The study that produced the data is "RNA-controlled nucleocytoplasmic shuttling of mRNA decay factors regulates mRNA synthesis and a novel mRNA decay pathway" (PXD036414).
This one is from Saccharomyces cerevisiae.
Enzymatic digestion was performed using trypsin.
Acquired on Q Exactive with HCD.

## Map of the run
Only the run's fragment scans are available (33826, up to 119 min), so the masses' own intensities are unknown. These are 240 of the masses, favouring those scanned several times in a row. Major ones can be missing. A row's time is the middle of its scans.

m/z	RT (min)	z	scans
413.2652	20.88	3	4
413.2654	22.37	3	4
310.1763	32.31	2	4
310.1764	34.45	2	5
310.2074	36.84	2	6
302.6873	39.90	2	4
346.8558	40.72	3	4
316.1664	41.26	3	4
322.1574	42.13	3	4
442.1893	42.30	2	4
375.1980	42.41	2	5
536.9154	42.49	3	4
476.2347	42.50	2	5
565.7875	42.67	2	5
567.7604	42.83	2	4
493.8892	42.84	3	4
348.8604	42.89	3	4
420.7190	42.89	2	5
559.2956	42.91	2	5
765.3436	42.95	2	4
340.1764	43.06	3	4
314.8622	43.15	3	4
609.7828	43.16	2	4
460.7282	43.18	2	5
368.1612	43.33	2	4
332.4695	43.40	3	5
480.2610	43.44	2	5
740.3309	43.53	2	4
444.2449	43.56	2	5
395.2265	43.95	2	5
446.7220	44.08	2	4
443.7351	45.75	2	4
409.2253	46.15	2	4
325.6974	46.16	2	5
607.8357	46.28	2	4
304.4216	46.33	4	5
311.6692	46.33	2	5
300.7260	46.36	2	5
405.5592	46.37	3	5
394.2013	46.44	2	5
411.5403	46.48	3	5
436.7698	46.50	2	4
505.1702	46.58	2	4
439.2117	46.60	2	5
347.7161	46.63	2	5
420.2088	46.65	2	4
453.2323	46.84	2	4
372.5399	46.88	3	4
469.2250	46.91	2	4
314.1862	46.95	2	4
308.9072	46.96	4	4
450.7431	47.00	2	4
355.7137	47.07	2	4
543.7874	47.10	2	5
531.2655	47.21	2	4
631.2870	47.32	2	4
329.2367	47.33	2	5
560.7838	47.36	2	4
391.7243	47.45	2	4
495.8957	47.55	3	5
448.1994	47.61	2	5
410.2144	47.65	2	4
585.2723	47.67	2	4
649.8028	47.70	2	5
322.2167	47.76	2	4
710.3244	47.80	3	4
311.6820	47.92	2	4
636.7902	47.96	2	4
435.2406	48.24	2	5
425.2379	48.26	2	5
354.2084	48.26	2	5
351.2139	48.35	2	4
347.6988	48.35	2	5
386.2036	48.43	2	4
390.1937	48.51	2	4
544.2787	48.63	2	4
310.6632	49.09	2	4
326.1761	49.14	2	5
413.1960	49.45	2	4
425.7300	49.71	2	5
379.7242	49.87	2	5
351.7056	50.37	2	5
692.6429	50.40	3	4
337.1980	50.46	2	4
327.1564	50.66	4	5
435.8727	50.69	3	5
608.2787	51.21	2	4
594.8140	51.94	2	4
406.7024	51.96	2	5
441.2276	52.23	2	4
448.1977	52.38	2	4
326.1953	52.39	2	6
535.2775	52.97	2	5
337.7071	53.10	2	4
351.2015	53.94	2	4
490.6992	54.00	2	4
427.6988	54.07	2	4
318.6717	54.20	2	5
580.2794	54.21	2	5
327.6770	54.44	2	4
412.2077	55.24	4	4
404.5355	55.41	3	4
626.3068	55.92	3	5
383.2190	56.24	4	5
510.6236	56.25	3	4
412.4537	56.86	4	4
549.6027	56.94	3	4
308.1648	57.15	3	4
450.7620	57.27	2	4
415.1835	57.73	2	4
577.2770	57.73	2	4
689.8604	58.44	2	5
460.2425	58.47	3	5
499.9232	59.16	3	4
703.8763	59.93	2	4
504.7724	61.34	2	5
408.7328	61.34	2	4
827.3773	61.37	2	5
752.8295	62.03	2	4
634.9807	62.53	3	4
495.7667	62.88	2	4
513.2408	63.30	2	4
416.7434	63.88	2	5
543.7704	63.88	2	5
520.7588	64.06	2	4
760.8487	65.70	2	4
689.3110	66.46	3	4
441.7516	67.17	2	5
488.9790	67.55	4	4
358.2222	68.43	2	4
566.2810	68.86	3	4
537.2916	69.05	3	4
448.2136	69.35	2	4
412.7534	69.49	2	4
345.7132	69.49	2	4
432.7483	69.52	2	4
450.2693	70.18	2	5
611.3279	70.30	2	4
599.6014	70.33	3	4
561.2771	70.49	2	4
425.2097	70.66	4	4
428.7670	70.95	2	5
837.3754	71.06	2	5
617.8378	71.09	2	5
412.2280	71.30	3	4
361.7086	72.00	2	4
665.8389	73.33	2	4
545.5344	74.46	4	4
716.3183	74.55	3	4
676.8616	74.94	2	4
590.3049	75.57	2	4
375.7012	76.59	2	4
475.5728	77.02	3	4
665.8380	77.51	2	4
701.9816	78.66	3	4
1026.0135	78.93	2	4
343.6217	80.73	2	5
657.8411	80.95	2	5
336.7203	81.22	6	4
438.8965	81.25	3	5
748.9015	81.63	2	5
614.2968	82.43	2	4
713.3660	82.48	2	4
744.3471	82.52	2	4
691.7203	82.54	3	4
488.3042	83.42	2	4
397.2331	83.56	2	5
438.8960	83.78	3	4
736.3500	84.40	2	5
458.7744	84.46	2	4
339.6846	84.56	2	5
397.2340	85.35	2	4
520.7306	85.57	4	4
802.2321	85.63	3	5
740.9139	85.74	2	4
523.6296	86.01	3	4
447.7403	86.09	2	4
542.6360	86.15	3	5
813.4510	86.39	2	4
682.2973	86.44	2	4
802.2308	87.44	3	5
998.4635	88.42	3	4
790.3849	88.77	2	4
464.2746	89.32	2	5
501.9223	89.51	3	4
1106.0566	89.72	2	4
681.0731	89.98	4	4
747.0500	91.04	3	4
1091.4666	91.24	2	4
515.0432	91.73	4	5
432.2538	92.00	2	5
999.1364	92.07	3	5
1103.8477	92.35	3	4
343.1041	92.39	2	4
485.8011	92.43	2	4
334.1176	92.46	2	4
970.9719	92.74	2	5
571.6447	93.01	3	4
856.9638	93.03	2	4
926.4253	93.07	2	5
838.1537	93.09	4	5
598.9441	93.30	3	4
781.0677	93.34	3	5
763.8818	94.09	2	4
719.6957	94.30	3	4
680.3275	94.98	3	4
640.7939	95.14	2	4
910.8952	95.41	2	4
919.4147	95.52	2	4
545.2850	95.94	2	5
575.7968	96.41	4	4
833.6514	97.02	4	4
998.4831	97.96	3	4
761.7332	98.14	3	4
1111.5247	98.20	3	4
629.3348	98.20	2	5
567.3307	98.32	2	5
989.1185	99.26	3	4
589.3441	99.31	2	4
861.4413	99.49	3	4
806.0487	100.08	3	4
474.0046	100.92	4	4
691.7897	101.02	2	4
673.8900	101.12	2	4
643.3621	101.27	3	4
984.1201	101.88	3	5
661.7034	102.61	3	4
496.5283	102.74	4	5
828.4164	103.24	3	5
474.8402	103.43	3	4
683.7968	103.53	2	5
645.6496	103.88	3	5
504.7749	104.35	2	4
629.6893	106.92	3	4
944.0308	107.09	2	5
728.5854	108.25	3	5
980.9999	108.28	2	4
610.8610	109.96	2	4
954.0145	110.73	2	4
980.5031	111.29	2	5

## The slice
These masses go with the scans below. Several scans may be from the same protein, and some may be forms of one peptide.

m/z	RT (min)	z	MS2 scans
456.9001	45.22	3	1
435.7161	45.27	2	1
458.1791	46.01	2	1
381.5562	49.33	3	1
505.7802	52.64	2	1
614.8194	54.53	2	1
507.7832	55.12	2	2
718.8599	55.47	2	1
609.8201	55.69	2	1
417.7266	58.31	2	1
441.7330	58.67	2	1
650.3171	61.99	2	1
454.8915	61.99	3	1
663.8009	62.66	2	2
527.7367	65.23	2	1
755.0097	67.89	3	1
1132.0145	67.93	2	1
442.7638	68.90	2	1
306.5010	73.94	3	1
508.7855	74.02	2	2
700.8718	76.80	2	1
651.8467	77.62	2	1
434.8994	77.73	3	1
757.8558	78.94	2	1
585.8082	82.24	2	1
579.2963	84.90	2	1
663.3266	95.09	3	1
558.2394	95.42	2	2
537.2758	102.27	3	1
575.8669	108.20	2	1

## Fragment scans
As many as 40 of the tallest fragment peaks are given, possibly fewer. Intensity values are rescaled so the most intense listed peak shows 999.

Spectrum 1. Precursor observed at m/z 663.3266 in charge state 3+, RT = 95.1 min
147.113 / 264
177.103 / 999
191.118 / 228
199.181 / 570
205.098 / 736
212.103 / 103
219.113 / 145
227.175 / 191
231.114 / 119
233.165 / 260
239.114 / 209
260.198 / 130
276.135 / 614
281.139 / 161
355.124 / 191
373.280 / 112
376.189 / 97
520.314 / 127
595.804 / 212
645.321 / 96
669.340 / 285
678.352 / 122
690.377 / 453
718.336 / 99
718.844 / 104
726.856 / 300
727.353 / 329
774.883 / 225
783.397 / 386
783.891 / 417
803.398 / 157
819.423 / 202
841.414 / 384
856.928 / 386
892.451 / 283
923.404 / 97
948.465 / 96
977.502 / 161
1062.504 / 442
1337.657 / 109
Possible sequences:
- GFAFIDFKNEEGSTNALK | strong
Source protein: Nucleolar protein 13 (NOP13, P53883)
Matched peaks: a2 (177.103); b2 (205.098); b3 (276.135); y7 (690.377); y10 (1062.504); y14++ (783.397); y15++ (856.928); y13++ M+1 (727.353); y13++ (726.856); y12++ (669.340); y16++ (892.451); y1 (147.113); internal-FA-CO (191.118); y14-NH3++ (774.883); y11++ (595.804); y8 (819.423); internal-FA (219.113); y2 (260.198); y12 (1337.657); y13-NH3++ M+1 (718.844); y13-NH3++ (718.336); internal-FID (376.189); y9 (948.465)

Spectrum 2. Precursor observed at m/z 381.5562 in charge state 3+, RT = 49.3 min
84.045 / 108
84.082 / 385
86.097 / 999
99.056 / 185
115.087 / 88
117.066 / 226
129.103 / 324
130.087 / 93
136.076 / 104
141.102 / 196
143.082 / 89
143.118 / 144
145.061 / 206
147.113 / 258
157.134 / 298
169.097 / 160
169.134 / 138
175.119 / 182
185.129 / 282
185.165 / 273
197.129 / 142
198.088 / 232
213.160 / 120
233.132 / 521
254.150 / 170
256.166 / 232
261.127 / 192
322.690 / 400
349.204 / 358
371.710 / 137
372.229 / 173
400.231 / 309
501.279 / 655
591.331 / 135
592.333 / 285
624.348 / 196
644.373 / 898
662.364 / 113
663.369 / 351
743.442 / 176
Possible sequences:
- GSAAIVPSQGKK | strong
Source protein: Nucleolar protein 13 (NOP13, P53883)
Matched peaks: Imm-L/I (86.097); y6 (644.373); y6++ (322.690); Imm-K-NH3 (84.082); y1-H2O (129.103); y1 (147.113); internal-AAI (256.166); b3-H2O (198.088); a2 (117.066); b2 (145.061); y7 (743.442); y7++ (372.229); Imm-Q-NH3 (84.045); y1-NH3 (130.087)

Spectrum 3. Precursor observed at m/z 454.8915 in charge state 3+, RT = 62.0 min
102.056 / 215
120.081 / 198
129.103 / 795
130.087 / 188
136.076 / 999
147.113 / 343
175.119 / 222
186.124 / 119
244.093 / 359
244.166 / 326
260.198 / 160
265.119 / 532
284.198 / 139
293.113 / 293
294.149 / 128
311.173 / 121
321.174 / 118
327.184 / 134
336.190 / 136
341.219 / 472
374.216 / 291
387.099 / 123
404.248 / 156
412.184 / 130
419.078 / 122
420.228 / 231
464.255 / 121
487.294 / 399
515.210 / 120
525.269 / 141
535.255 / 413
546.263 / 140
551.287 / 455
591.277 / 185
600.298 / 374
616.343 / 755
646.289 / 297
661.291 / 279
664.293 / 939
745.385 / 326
Possible sequences:
- LKGEN(deam)GVEDC(cam)LK | strong
Source protein: Isoleucine--tRNA ligase, cytoplasmic (ILS1, P09436)
Matched peaks: y5 (664.293); y1-H2O (129.103); y4 (535.255); b6 (600.298); y1 (147.113); y5-H2O (646.289); y3 (420.228); Imm-E (102.056); y1-NH3 (130.087); y2 (260.198); b5-H2O (525.269)

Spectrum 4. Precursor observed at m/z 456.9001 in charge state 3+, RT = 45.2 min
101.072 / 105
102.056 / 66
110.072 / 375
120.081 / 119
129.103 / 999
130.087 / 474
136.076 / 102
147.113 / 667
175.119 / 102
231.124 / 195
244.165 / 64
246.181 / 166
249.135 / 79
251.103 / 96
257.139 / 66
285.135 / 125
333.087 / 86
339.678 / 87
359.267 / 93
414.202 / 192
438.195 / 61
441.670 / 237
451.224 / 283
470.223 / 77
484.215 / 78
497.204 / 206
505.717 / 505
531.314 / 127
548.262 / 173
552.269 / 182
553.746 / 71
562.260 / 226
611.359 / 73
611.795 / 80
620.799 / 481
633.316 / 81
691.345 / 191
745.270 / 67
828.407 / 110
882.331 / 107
Possible sequences:
- KHFQHC(cam)GDIVK | very strong
Source protein: Nucleolar protein 13 (NOP13, P53883)
Matched peaks: y1-H2O (129.103); y1 (147.113); b8++ (505.717); y10++ (620.799); y1-NH3 (130.087); Imm-H (110.072); precursor-NH3+++ (451.224); b9++ (562.260); b8-NH3++ (497.204); y10+++ (414.202); y6 (691.345); y9++ (552.269); y2 (246.181); y5 (531.314); internal-HF (285.135); Imm-F (120.081); y7 (828.407); Imm-Q (101.072); y3 (359.267); b5++ (339.678); internal-C(cam)GD (333.087); b10++ (611.795); b2-NH3 (249.135); y8-NH3++ (470.223); b9-NH3++ (553.746); internal-HF-CO (257.139)

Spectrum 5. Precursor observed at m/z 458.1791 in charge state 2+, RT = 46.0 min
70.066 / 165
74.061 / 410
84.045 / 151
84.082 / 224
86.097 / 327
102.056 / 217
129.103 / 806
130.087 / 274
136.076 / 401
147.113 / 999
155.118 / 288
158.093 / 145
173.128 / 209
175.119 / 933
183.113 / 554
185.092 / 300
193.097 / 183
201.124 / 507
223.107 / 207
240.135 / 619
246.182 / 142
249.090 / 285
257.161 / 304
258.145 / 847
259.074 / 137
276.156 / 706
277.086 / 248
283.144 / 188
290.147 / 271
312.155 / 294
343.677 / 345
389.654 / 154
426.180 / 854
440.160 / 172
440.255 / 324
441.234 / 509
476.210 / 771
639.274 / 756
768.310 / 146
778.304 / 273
Possible sequences:
- M(ox)EYGEDR | very strong
Source protein: Nucleolar protein 13 (NOP13, P53883)
Matched peaks: y1 (175.119); precursor-CH4SO++ (426.180); y4 (476.210); y5 (639.274); Imm-Y (136.076); a2 (249.090); y2 (290.147); b2 (277.086); Imm-E (102.056); Imm-E-H2O (84.045); y6 (768.310); y1-NH3 (158.093); b2-H2O (259.074)

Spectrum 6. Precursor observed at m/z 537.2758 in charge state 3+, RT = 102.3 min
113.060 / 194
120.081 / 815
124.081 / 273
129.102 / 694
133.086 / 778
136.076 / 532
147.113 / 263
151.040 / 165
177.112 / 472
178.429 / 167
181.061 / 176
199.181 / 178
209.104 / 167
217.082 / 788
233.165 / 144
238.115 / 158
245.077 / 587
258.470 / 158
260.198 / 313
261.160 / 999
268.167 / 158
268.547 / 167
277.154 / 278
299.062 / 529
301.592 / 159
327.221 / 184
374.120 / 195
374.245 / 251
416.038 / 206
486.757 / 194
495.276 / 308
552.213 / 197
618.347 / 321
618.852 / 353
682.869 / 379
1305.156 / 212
Possible sequences:
- DEEFVKEIETELK at M+1 | moderate
Source protein: SAGA complex/transcription factor TFIID complex subunit TAF5 (TAF5, P38129), if the peptide is right
Matched peaks: Imm-F (120.081); a2 (217.082); y1-H2O (129.102); b2 (245.077); y11++ (682.869); y10++ M+1 (618.852); y10++ (618.347); y2 (260.198); y8++ (495.276); y1 (147.113); b3 (374.120)

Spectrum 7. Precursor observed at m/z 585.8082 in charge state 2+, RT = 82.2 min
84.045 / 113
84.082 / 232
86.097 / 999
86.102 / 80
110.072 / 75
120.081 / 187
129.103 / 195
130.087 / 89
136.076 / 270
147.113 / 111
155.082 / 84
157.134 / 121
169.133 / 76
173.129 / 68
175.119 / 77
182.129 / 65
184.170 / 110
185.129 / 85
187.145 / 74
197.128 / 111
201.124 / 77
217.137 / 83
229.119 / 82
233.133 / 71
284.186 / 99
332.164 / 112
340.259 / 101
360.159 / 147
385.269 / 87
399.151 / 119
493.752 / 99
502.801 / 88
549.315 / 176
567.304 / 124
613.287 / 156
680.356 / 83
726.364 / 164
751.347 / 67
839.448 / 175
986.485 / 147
Possible sequences:
- IAM(ox)LLSDYTK | very strong
Source protein: Chromatin structure-remodeling complex protein RSC3 (RSC3, Q06639)
Matched peaks: Imm-L/I (86.097); Imm-Y (136.076); Imm-K-NH3 (84.082); y1-H2O (129.103); y7 (839.448); y6 (726.364); y5 (613.287); y8 (986.485); a2 (157.134); b3 (332.164); y1 (147.113); y8++ (493.752); y1-NH3 (130.087); b2 (185.129); internal-LS (201.124); internal-LS-CO (173.129)

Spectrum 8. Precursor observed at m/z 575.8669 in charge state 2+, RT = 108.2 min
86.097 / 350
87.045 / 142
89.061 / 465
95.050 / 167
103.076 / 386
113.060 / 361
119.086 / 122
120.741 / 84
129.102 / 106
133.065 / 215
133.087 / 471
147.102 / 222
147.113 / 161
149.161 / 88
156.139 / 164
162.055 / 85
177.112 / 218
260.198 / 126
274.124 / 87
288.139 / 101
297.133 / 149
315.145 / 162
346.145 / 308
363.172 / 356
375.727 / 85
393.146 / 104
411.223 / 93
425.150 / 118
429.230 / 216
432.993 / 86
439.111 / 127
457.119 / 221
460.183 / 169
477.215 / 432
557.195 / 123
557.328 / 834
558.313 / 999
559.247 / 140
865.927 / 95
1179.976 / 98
Possible sequences: unassigned

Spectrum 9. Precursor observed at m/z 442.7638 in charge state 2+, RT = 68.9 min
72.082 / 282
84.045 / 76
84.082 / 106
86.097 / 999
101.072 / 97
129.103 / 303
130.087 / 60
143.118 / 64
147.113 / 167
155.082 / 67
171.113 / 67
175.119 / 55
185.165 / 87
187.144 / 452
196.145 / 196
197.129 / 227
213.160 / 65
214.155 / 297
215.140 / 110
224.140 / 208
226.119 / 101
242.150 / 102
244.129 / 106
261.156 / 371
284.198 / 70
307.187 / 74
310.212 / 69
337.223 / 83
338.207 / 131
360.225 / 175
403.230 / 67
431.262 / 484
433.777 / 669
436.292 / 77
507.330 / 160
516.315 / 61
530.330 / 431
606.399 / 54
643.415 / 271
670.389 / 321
Possible sequences:
- TLGPIVER | very strong
Source protein: Serine/arginine (SR)-type shuttling mRNA binding protein GBP2 (GBP2, P25555)
Matched peaks: Imm-L/I (86.097); a2 (187.144); y6 (670.389); Imm-V (72.082); b2-H2O (197.129); b2 (215.140); Imm-E-H2O (84.045); y5++ (307.187); internal-PIV (310.212); y3 (403.230); y4 (516.315); y1 (175.119)

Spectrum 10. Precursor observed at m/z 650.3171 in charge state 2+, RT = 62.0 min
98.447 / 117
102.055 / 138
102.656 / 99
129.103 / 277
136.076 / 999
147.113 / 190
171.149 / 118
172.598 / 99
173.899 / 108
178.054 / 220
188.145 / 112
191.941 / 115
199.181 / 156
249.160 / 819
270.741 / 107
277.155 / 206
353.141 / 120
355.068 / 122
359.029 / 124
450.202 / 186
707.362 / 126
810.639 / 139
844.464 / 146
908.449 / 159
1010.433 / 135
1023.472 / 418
Possible sequences:
- YLDNSNVM(ox)TVK | strong
Source protein: Mediator of RNA polymerase II transcription subunit 14 (RGR1, P19263)
Matched peaks: Imm-Y (136.076); a2 (249.160); y9 (1023.472); y1-H2O (129.103); b2 (277.155); y1 (147.113); y8 (908.449); y6 (707.362)

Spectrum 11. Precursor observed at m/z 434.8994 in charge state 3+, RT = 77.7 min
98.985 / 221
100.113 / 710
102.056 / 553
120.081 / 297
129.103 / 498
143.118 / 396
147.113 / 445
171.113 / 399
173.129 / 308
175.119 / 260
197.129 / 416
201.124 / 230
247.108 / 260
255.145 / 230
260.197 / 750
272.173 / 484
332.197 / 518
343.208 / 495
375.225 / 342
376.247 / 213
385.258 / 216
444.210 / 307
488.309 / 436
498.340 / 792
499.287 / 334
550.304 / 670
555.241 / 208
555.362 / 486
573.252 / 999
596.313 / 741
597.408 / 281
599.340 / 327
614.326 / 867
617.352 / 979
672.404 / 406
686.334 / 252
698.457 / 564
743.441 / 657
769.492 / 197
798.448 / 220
Possible sequences:
- KAEDEIEIDLK | very strong
Source protein: Nucleolar protein 13 (NOP13, P53883)
Matched peaks: b5 (573.252); y5 (617.352); y2 (260.197); Imm-E (102.056); y1-H2O (129.103); y1 (147.113); y4 (488.309); y3 (375.225); y5-H2O (599.340); b4 (444.210); b6 (686.334); b5-H2O (555.241)

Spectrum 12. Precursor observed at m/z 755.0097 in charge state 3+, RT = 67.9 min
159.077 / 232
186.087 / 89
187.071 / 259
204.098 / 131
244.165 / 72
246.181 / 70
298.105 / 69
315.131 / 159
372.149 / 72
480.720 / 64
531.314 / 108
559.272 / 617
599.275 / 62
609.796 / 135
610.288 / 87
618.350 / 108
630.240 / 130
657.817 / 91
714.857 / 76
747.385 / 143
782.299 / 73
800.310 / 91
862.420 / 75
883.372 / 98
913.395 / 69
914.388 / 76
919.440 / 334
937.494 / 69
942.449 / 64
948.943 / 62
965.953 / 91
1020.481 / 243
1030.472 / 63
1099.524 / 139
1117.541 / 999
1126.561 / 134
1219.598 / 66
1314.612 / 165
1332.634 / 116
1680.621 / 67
Possible sequences:
- DAQGEESTINTPTGDESGEVVK | very strong
Source protein: Nucleolar protein 13 (NOP13, P53883)
Matched peaks: y11 (1117.541); y11++ (559.272); y9 (919.440); b2 (187.071); y10 (1020.481); a2 (159.077); y13-H2O (1314.612); b3 (315.131); y7 (747.385); y11-H2O (1099.524); y12++ (609.796); b6 (630.240); y13 (1332.634); y6 (618.350); y5 (531.314); y13-H2O++ (657.817); y19-H2O++ (965.953); b8-H2O (800.310); internal-QG (186.087); y14-NH3++ (714.857); b9-NH3 (914.388); y8 (862.420); b4 (372.149); y2 (246.181); b3-NH3 (298.105); b9-H2O (913.395); y20-NH3++ (1030.472)

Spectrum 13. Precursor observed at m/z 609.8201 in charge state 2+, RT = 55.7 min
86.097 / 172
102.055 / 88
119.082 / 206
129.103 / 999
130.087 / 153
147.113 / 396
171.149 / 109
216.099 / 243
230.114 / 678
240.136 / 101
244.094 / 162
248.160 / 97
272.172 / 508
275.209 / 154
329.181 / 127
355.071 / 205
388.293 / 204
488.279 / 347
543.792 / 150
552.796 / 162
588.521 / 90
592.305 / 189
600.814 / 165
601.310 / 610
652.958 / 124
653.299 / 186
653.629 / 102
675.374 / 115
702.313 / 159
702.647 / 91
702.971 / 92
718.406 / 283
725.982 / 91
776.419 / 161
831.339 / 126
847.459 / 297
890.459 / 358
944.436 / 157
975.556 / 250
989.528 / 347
Possible sequences:
- TQVNTGGESVVK | strong
Source protein: Mediator of RNA polymerase II transcription subunit 14 (RGR1, P19263)
Matched peaks: y1-H2O (129.103); b2 (230.114); precursor-NH3++ (601.310); y1 (147.113); y9 (890.459); y10 (989.528); internal-TGG (216.099); precursor-H2O++ (600.814); internal-GGE (244.094); y8 (776.419); y1-NH3 (130.087); b3 (329.181); y7 (675.374); Imm-E (102.055)

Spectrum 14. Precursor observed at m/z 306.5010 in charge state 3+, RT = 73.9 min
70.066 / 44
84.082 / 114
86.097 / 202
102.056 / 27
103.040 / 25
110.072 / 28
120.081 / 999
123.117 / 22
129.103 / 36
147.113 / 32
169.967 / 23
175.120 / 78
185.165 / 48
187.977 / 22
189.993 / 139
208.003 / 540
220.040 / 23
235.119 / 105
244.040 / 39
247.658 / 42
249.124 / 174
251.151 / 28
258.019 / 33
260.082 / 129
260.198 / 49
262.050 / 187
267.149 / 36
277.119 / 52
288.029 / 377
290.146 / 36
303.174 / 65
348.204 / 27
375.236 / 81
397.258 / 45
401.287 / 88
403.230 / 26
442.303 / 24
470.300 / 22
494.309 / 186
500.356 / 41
Possible sequences:
- FFEPHLK | strong
Source protein: FKBP12-associated protein 1 (FAP1, P53971)
Matched peaks: Imm-F (120.081); Imm-L/I (86.097); y4 (494.309); internal-FE-CO (249.124); Imm-K-NH3 (84.082); internal-PH (235.119); y5-H2O++ (303.174); internal-FE (277.119); y2 (260.198); y3 (397.258); Imm-P (70.066); y4++ (247.658); a2 (267.149); y1-H2O (129.103); y1 (147.113); Imm-H (110.072); internal-HL (251.151); Imm-E (102.056); internal-PHL (348.204)

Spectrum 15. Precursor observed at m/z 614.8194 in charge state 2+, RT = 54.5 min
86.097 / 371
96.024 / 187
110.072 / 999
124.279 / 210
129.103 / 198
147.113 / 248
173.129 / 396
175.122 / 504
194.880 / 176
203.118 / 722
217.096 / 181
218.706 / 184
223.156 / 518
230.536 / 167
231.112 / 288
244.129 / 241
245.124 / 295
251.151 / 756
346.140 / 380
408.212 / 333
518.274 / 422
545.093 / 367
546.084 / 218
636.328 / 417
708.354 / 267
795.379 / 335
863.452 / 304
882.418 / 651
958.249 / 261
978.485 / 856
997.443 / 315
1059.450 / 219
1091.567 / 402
Possible sequences:
- HLDNIGTTTTR | strong
Source protein: Transcription initiation factor IIF subunit alpha (TFG1, P41895)
Matched peaks: Imm-H (110.072); y9 (978.485); b2 (251.151); a2 (223.156); y1 (175.122); y6 (636.328); y10 (1091.567); Imm-L/I (86.097); y8 (863.452)

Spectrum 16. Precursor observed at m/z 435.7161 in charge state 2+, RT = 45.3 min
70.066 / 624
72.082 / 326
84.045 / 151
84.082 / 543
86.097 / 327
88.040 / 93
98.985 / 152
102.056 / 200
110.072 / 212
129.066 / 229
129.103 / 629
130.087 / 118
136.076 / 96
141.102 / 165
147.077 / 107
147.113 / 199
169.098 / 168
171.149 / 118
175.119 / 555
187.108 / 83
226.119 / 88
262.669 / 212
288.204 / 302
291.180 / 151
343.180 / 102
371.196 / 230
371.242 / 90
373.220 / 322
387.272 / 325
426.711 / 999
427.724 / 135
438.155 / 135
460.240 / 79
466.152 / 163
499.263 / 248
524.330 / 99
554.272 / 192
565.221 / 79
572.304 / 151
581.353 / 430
Possible sequences:
- EC(cam)GHVLR | very strong
Source protein: Serine/arginine (SR)-type shuttling mRNA binding protein GBP2 (GBP2, P25555)
Matched peaks: precursor-H2O++ (426.711); y1 (175.119); y5 (581.353); Imm-L/I (86.097); Imm-V (72.082); y3 (387.272); y2 (288.204); y6++ (371.196); Imm-H (110.072); y4++ (262.669); a1 (102.056); b4-H2O (466.152); y5++ (291.180); Imm-E-H2O (84.045); y4 (524.330); b5-H2O (565.221)

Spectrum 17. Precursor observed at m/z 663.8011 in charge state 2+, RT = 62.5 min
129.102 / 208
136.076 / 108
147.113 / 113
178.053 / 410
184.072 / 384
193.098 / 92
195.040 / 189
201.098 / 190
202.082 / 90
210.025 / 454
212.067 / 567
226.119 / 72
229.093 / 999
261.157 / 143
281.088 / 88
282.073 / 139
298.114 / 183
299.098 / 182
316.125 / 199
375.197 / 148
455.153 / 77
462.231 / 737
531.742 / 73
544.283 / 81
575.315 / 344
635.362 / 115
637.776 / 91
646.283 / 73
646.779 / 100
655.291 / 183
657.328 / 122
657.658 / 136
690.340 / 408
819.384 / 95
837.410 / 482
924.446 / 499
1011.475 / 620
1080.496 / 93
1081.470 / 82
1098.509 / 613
Possible sequences:
- NNSSSFDISNNK | very strong
Source protein: Nucleolar protein 13 (NOP13, P53883)
Matched peaks: b2 (229.093); y4 (462.231); y9 (1011.475); y10 (1098.509); b2-NH3 (212.067); y8 (924.446); y7 (837.410); y6 (690.340); internal-NS-H2O (184.072); y5 (575.315); y1-H2O (129.102); b3 (316.125); a2 (201.098); precursor-NH3++ (655.291); b3-H2O (298.114); b3-NH3 (299.098); y3 (375.197); y2 (261.157); y1 (147.113); y10-H2O (1080.496); internal-NS (202.082)

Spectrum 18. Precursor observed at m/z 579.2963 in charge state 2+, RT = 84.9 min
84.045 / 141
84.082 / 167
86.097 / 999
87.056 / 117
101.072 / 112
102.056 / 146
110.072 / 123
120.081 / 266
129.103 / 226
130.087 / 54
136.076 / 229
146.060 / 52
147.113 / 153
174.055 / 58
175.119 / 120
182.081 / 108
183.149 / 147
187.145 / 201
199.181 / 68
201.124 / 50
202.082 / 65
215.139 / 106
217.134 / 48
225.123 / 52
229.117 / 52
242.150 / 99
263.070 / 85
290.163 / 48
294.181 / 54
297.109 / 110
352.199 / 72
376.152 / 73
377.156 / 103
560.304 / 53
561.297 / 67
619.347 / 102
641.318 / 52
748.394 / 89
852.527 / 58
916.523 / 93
Possible sequences:
- HLTPAVELDY | very strong
Source protein: Pre-mRNA-processing protein PRP40 (PRP40, P33203)
Matched peaks: Imm-L/I (86.097); Imm-Y (136.076); Imm-E (102.056); Imm-E-H2O (84.045); Imm-H (110.072); y2 (297.109); y1 (182.081); b6 (619.347); b7 (748.394); b3 (352.199)

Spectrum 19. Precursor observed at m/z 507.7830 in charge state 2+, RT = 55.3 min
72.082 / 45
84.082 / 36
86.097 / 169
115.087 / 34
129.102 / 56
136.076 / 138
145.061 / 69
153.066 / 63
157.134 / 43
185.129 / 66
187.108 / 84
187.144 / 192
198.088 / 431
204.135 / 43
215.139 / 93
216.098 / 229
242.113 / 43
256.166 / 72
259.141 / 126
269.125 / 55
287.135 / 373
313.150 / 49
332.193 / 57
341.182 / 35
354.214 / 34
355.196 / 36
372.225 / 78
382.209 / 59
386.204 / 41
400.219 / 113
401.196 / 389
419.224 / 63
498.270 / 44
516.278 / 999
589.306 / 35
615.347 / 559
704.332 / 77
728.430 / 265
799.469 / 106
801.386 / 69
Compared with scan 2, this peptide measures about 128.10 Da lighter. Shared peaks include that scan's b2. Moved by the same mass: that scan's y6 to 516.278 (y5 here), y7 to 615.347 (y6 here).
Possible sequences:
- GSAAIVPSQGK | very strong
Source protein: Nucleolar protein 13 (NOP13, P53883)
Matched peaks: y5 (516.278); y6 (615.347); b3-H2O (198.088); b4 (287.135); y7 (728.430); b3 (216.098); Imm-L/I (86.097); a4 (259.141); b5 (400.219); y8 (799.469); y2-NH3 (187.108); a5 (372.225); internal-AAI (256.166); b2 (145.061); internal-AI (185.129); y4 (419.224); b5-H2O (382.209); y3 (332.193); y1-H2O (129.102); b4-H2O (269.125); internal-PSQ (313.150); Imm-V (72.082); y5-H2O (498.270); internal-AI-CO (157.134); y2 (204.135); Imm-K-NH3 (84.082)

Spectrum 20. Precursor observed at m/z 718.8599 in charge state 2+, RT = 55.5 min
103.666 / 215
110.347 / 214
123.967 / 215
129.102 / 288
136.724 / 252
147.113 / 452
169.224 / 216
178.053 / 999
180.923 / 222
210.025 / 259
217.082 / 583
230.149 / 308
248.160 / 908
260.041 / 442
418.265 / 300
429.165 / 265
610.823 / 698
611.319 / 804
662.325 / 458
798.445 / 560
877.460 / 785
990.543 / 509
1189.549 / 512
Possible sequences:
- SETELSKEDAVTK | very strong
Source protein: Nucleolar protein 13 (NOP13, P53883)
Matched peaks: y2 (248.160); y11++ M+1 (611.319); y8 (877.460); y11++ (610.823); b2 (217.082); b11 (1189.549); y9 (990.543); y6 (662.325); y1 (147.113); y2-H2O (230.149); y4 (418.265); y1-H2O (129.102); b4-H2O (429.165)

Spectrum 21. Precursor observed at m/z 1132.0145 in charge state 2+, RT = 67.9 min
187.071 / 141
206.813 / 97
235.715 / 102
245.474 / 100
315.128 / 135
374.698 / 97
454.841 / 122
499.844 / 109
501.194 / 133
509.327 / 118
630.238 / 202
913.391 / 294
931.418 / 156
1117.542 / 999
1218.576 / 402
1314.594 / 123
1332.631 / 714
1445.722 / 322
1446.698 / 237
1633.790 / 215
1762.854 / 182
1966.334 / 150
The same neutral mass as scan 12, in a different charge state and at about the same time. The peaks in common include that scan's b2, b3, b6, y11 and y13.
Possible sequences:
- DAQGEESTINTPTGDESGEVVK | strong
Source protein: Nucleolar protein 13 (NOP13, P53883)
Matched peaks: y11 (1117.542); y13 (1332.631); y12 (1218.576); y14 (1445.722); b9-H2O (913.391); y16 (1633.790); b6 (630.238); y17 (1762.854); b9 (931.418); b2 (187.071); b3 (315.128); b5 (501.194); y13-H2O (1314.594)

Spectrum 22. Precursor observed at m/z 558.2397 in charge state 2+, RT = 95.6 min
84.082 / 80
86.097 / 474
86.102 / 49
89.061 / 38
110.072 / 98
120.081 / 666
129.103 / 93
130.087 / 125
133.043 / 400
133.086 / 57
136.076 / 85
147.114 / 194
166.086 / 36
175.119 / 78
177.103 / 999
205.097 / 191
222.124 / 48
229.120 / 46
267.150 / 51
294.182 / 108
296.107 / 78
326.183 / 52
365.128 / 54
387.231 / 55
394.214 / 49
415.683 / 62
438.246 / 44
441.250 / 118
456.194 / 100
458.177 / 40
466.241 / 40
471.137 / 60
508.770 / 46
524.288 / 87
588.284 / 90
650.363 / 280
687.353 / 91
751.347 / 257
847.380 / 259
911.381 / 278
Possible sequences:
- GFC(cam)YM(ox)FFK | very strong
Source protein: Nucleolar protein 13 (NOP13, P53883)
Matched peaks: a2 (177.103); Imm-F (120.081); Imm-C(cam) (133.043); y6 (911.381); y6-CH4SO (847.380); y5 (751.347); y1 (147.114); b2 (205.097); y1-NH3 (130.087); y3 (441.250); y2 (294.182); y6++ (456.194); y1-H2O (129.103); y5-CH4SO (687.353); y4 (588.284); y4-CH4SO (524.288); Imm-Y (136.076); Imm-K-NH3 (84.082); internal-C(cam)YM(ox) (471.137); b3 (365.128); internal-YM(ox)F (458.177)

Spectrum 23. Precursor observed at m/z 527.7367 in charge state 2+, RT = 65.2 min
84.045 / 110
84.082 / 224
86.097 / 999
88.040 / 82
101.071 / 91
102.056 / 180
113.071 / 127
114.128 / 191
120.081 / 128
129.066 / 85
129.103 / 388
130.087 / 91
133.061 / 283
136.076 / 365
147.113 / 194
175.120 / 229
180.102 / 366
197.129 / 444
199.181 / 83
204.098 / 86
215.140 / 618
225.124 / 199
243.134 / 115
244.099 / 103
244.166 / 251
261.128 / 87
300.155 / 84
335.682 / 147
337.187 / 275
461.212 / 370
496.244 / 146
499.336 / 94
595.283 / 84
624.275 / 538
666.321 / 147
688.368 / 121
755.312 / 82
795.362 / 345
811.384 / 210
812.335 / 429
Possible sequences:
- ELGMYGNDR | very strong
Source protein: Serine/arginine (SR)-type shuttling mRNA binding protein GBP2 (GBP2, P25555)
Matched peaks: Imm-L/I (86.097); a2 (215.140); y5 (624.275); y7 (812.335); y4 (461.212); Imm-Y (136.076); y1 (175.120); b2-H2O (225.124); a1 (102.056); b2 (243.134); Imm-E-H2O (84.045); b3 (300.155); y6 (755.312); Imm-D (88.040)

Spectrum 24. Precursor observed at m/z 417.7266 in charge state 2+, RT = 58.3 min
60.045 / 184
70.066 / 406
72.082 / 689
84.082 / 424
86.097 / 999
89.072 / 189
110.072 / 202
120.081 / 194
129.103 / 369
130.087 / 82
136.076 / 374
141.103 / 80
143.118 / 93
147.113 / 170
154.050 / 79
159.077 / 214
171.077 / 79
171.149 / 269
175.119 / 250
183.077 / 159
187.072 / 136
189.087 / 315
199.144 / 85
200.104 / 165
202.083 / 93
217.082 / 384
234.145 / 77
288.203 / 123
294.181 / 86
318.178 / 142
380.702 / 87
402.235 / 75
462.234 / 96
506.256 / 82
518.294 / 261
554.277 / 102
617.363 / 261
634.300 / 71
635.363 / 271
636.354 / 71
Possible sequences:
- AQPSYIR | strong
Source protein: Myosin-5 (MYO5, Q04439)
Matched peaks: Imm-L/I (86.097); Imm-P (70.066); Imm-Y (136.076); y5 (635.363); y1 (175.119); Imm-S (60.045); b2 (200.104); b2-NH3 (183.077); y5++ (318.178); y2 (288.203)

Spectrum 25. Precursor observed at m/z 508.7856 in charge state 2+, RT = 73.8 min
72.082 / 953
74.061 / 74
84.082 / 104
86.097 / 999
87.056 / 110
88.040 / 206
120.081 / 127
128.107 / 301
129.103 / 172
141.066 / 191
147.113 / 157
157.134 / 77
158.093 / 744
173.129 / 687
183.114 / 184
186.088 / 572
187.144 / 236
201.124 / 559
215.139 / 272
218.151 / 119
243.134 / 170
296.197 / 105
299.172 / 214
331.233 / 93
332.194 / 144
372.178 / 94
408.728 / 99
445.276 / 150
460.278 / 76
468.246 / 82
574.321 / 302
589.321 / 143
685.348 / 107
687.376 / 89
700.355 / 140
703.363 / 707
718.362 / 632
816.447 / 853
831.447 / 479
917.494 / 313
Possible sequences:
- VTLEELNAK | very strong
Source protein: Nucleolar protein 13 (NOP13, P53883)
Matched peaks: Imm-L/I (86.097); Imm-V (72.082); y7 (816.447); internal-NA-CO (158.093); y6 (703.363); a2 (173.129); internal-NA (186.088); b2 (201.124); y8 (917.494); y5 (574.321); internal-TL (215.139); internal-TL-CO (187.144); internal-LNA (299.172); b2-H2O (183.114); y1-H2O (129.103); internal-LE (243.134); y1 (147.113); y4 (445.276); y3 (332.194); y2 (218.151); Imm-N (87.056); y6-H2O (685.348); b3-H2O (296.197); Imm-K-NH3 (84.082); y7++ (408.728); internal-LEE (372.178); Imm-T (74.061)

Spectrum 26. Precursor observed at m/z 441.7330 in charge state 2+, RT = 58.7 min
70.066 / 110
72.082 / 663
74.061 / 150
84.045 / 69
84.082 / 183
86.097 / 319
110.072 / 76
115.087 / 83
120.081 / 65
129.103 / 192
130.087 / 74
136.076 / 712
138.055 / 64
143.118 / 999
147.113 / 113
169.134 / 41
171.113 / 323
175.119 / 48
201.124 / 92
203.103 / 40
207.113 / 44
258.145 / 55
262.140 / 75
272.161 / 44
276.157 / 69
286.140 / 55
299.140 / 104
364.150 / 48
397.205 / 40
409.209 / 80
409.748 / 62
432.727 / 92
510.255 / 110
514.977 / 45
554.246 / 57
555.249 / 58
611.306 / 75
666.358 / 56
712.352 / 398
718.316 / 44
Possible sequences:
- AVTTTFDK | very strong
Source protein: 3-isopropylmalate dehydratase (LEU1, P07264)
Matched peaks: a2 (143.118); Imm-V (72.082); y6 (712.352); b2 (171.113); y1-H2O (129.103); Imm-K-NH3 (84.082); Imm-T (74.061); y1 (147.113); y4 (510.255); precursor-H2O++ (432.727); internal-VT (201.124); y3 (409.209); y2 (262.140); y5 (611.306); y1-NH3 (130.087); Imm-F (120.081); internal-TFD (364.150); b3 (272.161); y7-H2O++ (397.205); internal-TT (203.103)

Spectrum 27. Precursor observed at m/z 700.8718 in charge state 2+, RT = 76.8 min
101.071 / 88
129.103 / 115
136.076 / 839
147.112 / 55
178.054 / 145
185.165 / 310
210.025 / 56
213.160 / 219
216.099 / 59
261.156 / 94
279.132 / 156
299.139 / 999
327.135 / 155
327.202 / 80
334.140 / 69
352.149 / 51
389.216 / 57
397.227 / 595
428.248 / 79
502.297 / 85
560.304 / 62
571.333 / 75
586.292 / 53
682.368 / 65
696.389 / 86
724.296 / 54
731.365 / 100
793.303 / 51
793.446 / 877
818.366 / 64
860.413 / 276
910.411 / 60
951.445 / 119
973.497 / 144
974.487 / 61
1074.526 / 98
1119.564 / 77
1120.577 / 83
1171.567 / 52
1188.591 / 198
Possible sequences:
- IVNTIENDLQNK | very strong
Source protein: Pre-mRNA-processing protein PRP40 (PRP40, P33203)
Matched peaks: a2 (185.165); y7 (860.413); b2 (213.160); y10 (1188.591); y8 (973.497); y1-H2O (129.103); y6 (731.365); y9 (1074.526); y2 (261.156); Imm-Q (101.071); y4 (502.297); b3 (327.202); b4 (428.248); y3 (389.216); y1 (147.112); y10-NH3++ (586.292); y10-NH3 (1171.567)

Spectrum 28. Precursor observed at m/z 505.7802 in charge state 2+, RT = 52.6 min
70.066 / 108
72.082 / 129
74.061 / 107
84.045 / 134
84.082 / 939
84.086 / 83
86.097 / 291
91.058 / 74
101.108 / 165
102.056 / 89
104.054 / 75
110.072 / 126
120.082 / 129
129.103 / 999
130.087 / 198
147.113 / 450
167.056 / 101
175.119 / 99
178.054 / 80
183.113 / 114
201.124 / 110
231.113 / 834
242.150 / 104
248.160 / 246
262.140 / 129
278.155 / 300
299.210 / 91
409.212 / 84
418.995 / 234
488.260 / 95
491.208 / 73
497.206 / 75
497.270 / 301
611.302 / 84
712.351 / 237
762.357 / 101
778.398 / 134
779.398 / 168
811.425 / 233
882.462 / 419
Relative to scan 26, this peptide measures about 128.09 Da heavier. Shared peaks include scan 26's y1, y2, y3, y5 and y6. Shifted by that mass: that scan's b2 to 299.210 (b3 here).
Possible sequences:
- KAVTTTFDK | very strong
Source protein: 3-isopropylmalate dehydratase (LEU1, P07264)
Matched peaks: y1-H2O (129.103); Imm-K-NH3 (84.082); y1 (147.113); y8 (882.462); precursor-NH3++ (497.270); y6 (712.351); y7 (811.425); y1-NH3 (130.087); a1 (101.108); Imm-V (72.082); Imm-F (120.082); y2 (262.140); b2-NH3 (183.113); Imm-T (74.061); b5-H2O++ (242.150); b3 (299.210); y3 (409.212); y5 (611.302)

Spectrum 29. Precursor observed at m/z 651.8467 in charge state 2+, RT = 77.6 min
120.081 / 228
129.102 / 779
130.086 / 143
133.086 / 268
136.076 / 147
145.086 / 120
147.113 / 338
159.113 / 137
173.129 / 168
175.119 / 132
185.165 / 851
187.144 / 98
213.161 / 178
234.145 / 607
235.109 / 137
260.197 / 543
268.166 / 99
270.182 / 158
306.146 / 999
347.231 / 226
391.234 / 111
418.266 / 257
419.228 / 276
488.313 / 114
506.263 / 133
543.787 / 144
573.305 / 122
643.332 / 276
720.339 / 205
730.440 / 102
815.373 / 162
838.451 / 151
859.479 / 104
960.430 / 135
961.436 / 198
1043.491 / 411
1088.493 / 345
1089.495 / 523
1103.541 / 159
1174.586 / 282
Same neutral mass as scan 11, in a different charge state and at about the same time. The peaks in common include scan 11's y1, y2 and y4.
Possible sequences:
- KAEDEIEIDLK | very strong
Source protein: Nucleolar protein 13 (NOP13, P53883)
Matched peaks: y1-H2O (129.102); y2 (260.197); b9 (1043.491); y1 (147.113); y10 (1174.586); precursor-NH3++ (643.332); b7 (815.373); y9 (1103.541); y1-NH3 (130.086); y4 (488.313); y7 (859.479); y6 (730.440)

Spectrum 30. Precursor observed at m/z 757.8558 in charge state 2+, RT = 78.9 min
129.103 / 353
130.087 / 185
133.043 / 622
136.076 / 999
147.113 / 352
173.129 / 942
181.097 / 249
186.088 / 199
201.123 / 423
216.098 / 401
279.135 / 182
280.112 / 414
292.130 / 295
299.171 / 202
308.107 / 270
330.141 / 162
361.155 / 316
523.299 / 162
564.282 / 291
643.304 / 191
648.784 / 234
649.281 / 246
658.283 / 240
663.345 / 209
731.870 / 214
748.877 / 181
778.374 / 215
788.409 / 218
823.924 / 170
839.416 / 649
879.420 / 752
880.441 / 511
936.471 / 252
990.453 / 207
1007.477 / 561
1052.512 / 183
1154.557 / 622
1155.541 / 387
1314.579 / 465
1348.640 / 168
Possible sequences:
- TVC(cam)FQTDVSC(cam)GIK | very strong
Source protein: FKBP12-associated protein 1 (FAP1, P53971)
Matched peaks: a2 (173.129); y8 (879.420); Imm-C(cam) (133.043); y10 (1154.557); y9 (1007.477); y11 (1314.579); b2 (201.123); internal-C(cam)F-CO (280.112); y1-H2O (129.103); y1 (147.113); b3 (361.155); y5 (564.282); internal-C(cam)F (308.107); y11-NH3++ (649.281); y11-H2O++ (648.784); y7 (778.374); y6 (663.345); y9-NH3 (990.453); y1-NH3 (130.087)

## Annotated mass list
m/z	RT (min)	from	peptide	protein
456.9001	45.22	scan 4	KHFQHC(cam)GDIVK	NOP13
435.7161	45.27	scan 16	EC(cam)GHVLR	GBP2
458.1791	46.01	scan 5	M(ox)EYGEDR	NOP13
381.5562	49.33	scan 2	GSAAIVPSQGKK	NOP13
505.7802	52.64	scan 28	KAVTTTFDK	LEU1
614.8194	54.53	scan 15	HLDNIGTTTTR	TFG1
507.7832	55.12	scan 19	GSAAIVPSQGK	NOP13
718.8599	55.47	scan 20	SETELSKEDAVTK	NOP13
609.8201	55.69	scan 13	TQVNTGGESVVK	RGR1
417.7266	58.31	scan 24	AQPSYIR	MYO5
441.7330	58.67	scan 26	AVTTTFDK	LEU1
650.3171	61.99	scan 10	YLDNSNVM(ox)TVK	RGR1
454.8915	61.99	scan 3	LKGEN(deam)GVEDC(cam)LK	ILS1
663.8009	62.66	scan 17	NNSSSFDISNNK	NOP13
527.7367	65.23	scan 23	ELGMYGNDR	GBP2
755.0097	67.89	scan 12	DAQGEESTINTPTGDESGEVVK	NOP13
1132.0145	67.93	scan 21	DAQGEESTINTPTGDESGEVVK	NOP13
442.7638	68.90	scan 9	TLGPIVER	GBP2
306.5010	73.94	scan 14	FFEPHLK	FAP1
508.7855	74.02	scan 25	VTLEELNAK	NOP13
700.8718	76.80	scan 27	IVNTIENDLQNK	PRP40
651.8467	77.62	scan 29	KAEDEIEIDLK	NOP13
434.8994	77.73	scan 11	KAEDEIEIDLK	NOP13
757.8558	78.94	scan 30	TVC(cam)FQTDVSC(cam)GIK	FAP1
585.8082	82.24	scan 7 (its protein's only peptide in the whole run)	IAM(ox)LLSDYTK	RSC3 (rests on one peptide)
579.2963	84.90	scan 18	HLTPAVELDY	PRP40
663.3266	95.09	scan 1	GFAFIDFKNEEGSTNALK	NOP13
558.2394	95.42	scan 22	GFC(cam)YM(ox)FFK	NOP13
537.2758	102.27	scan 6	DEEFVKEIETELK at M+1 (uncertain)	TAF5, if the peptide is right
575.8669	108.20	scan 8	not assigned	-

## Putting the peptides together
- Scans 1, 2, 4, 5, 11, 12, 17, 19, 20, 21, 22, 25 and 29: 11 peptides of Nucleolar protein 13 (NOP13, P53883). These scans cover residues 2-14, 33-43, 61-69, 95-116, 184-191, 257-267, 281-298, 312-318, 333-344 and 388-399 of its 403 residues.
- Scans 9, 16 and 23: 3 peptides of Serine/arginine (SR)-type shuttling mRNA binding protein GBP2 (GBP2, P25555). These scans cover residues 4-12, 100-107 and 241-247 of its 427 residues.
- Scans 10 and 13: 2 peptides of Mediator of RNA polymerase II transcription subunit 14 (RGR1, P19263). These scans cover residues 588-599 and 669-679 of its 1082 residues.
- Scans 14 and 30: 2 peptides of FKBP12-associated protein 1 (FAP1, P53971). These scans cover residues 566-578 and 874-880 of its 965 residues.
- Scans 18 and 27: 2 peptides of Pre-mRNA-processing protein PRP40 (PRP40, P33203). These scans cover residues 332-343 and 574-583 of its 583 residues.
- Scans 26 and 28: 2 peptides of 3-isopropylmalate dehydratase (LEU1, P07264). These scans cover residues 766-774 of its 779 residues.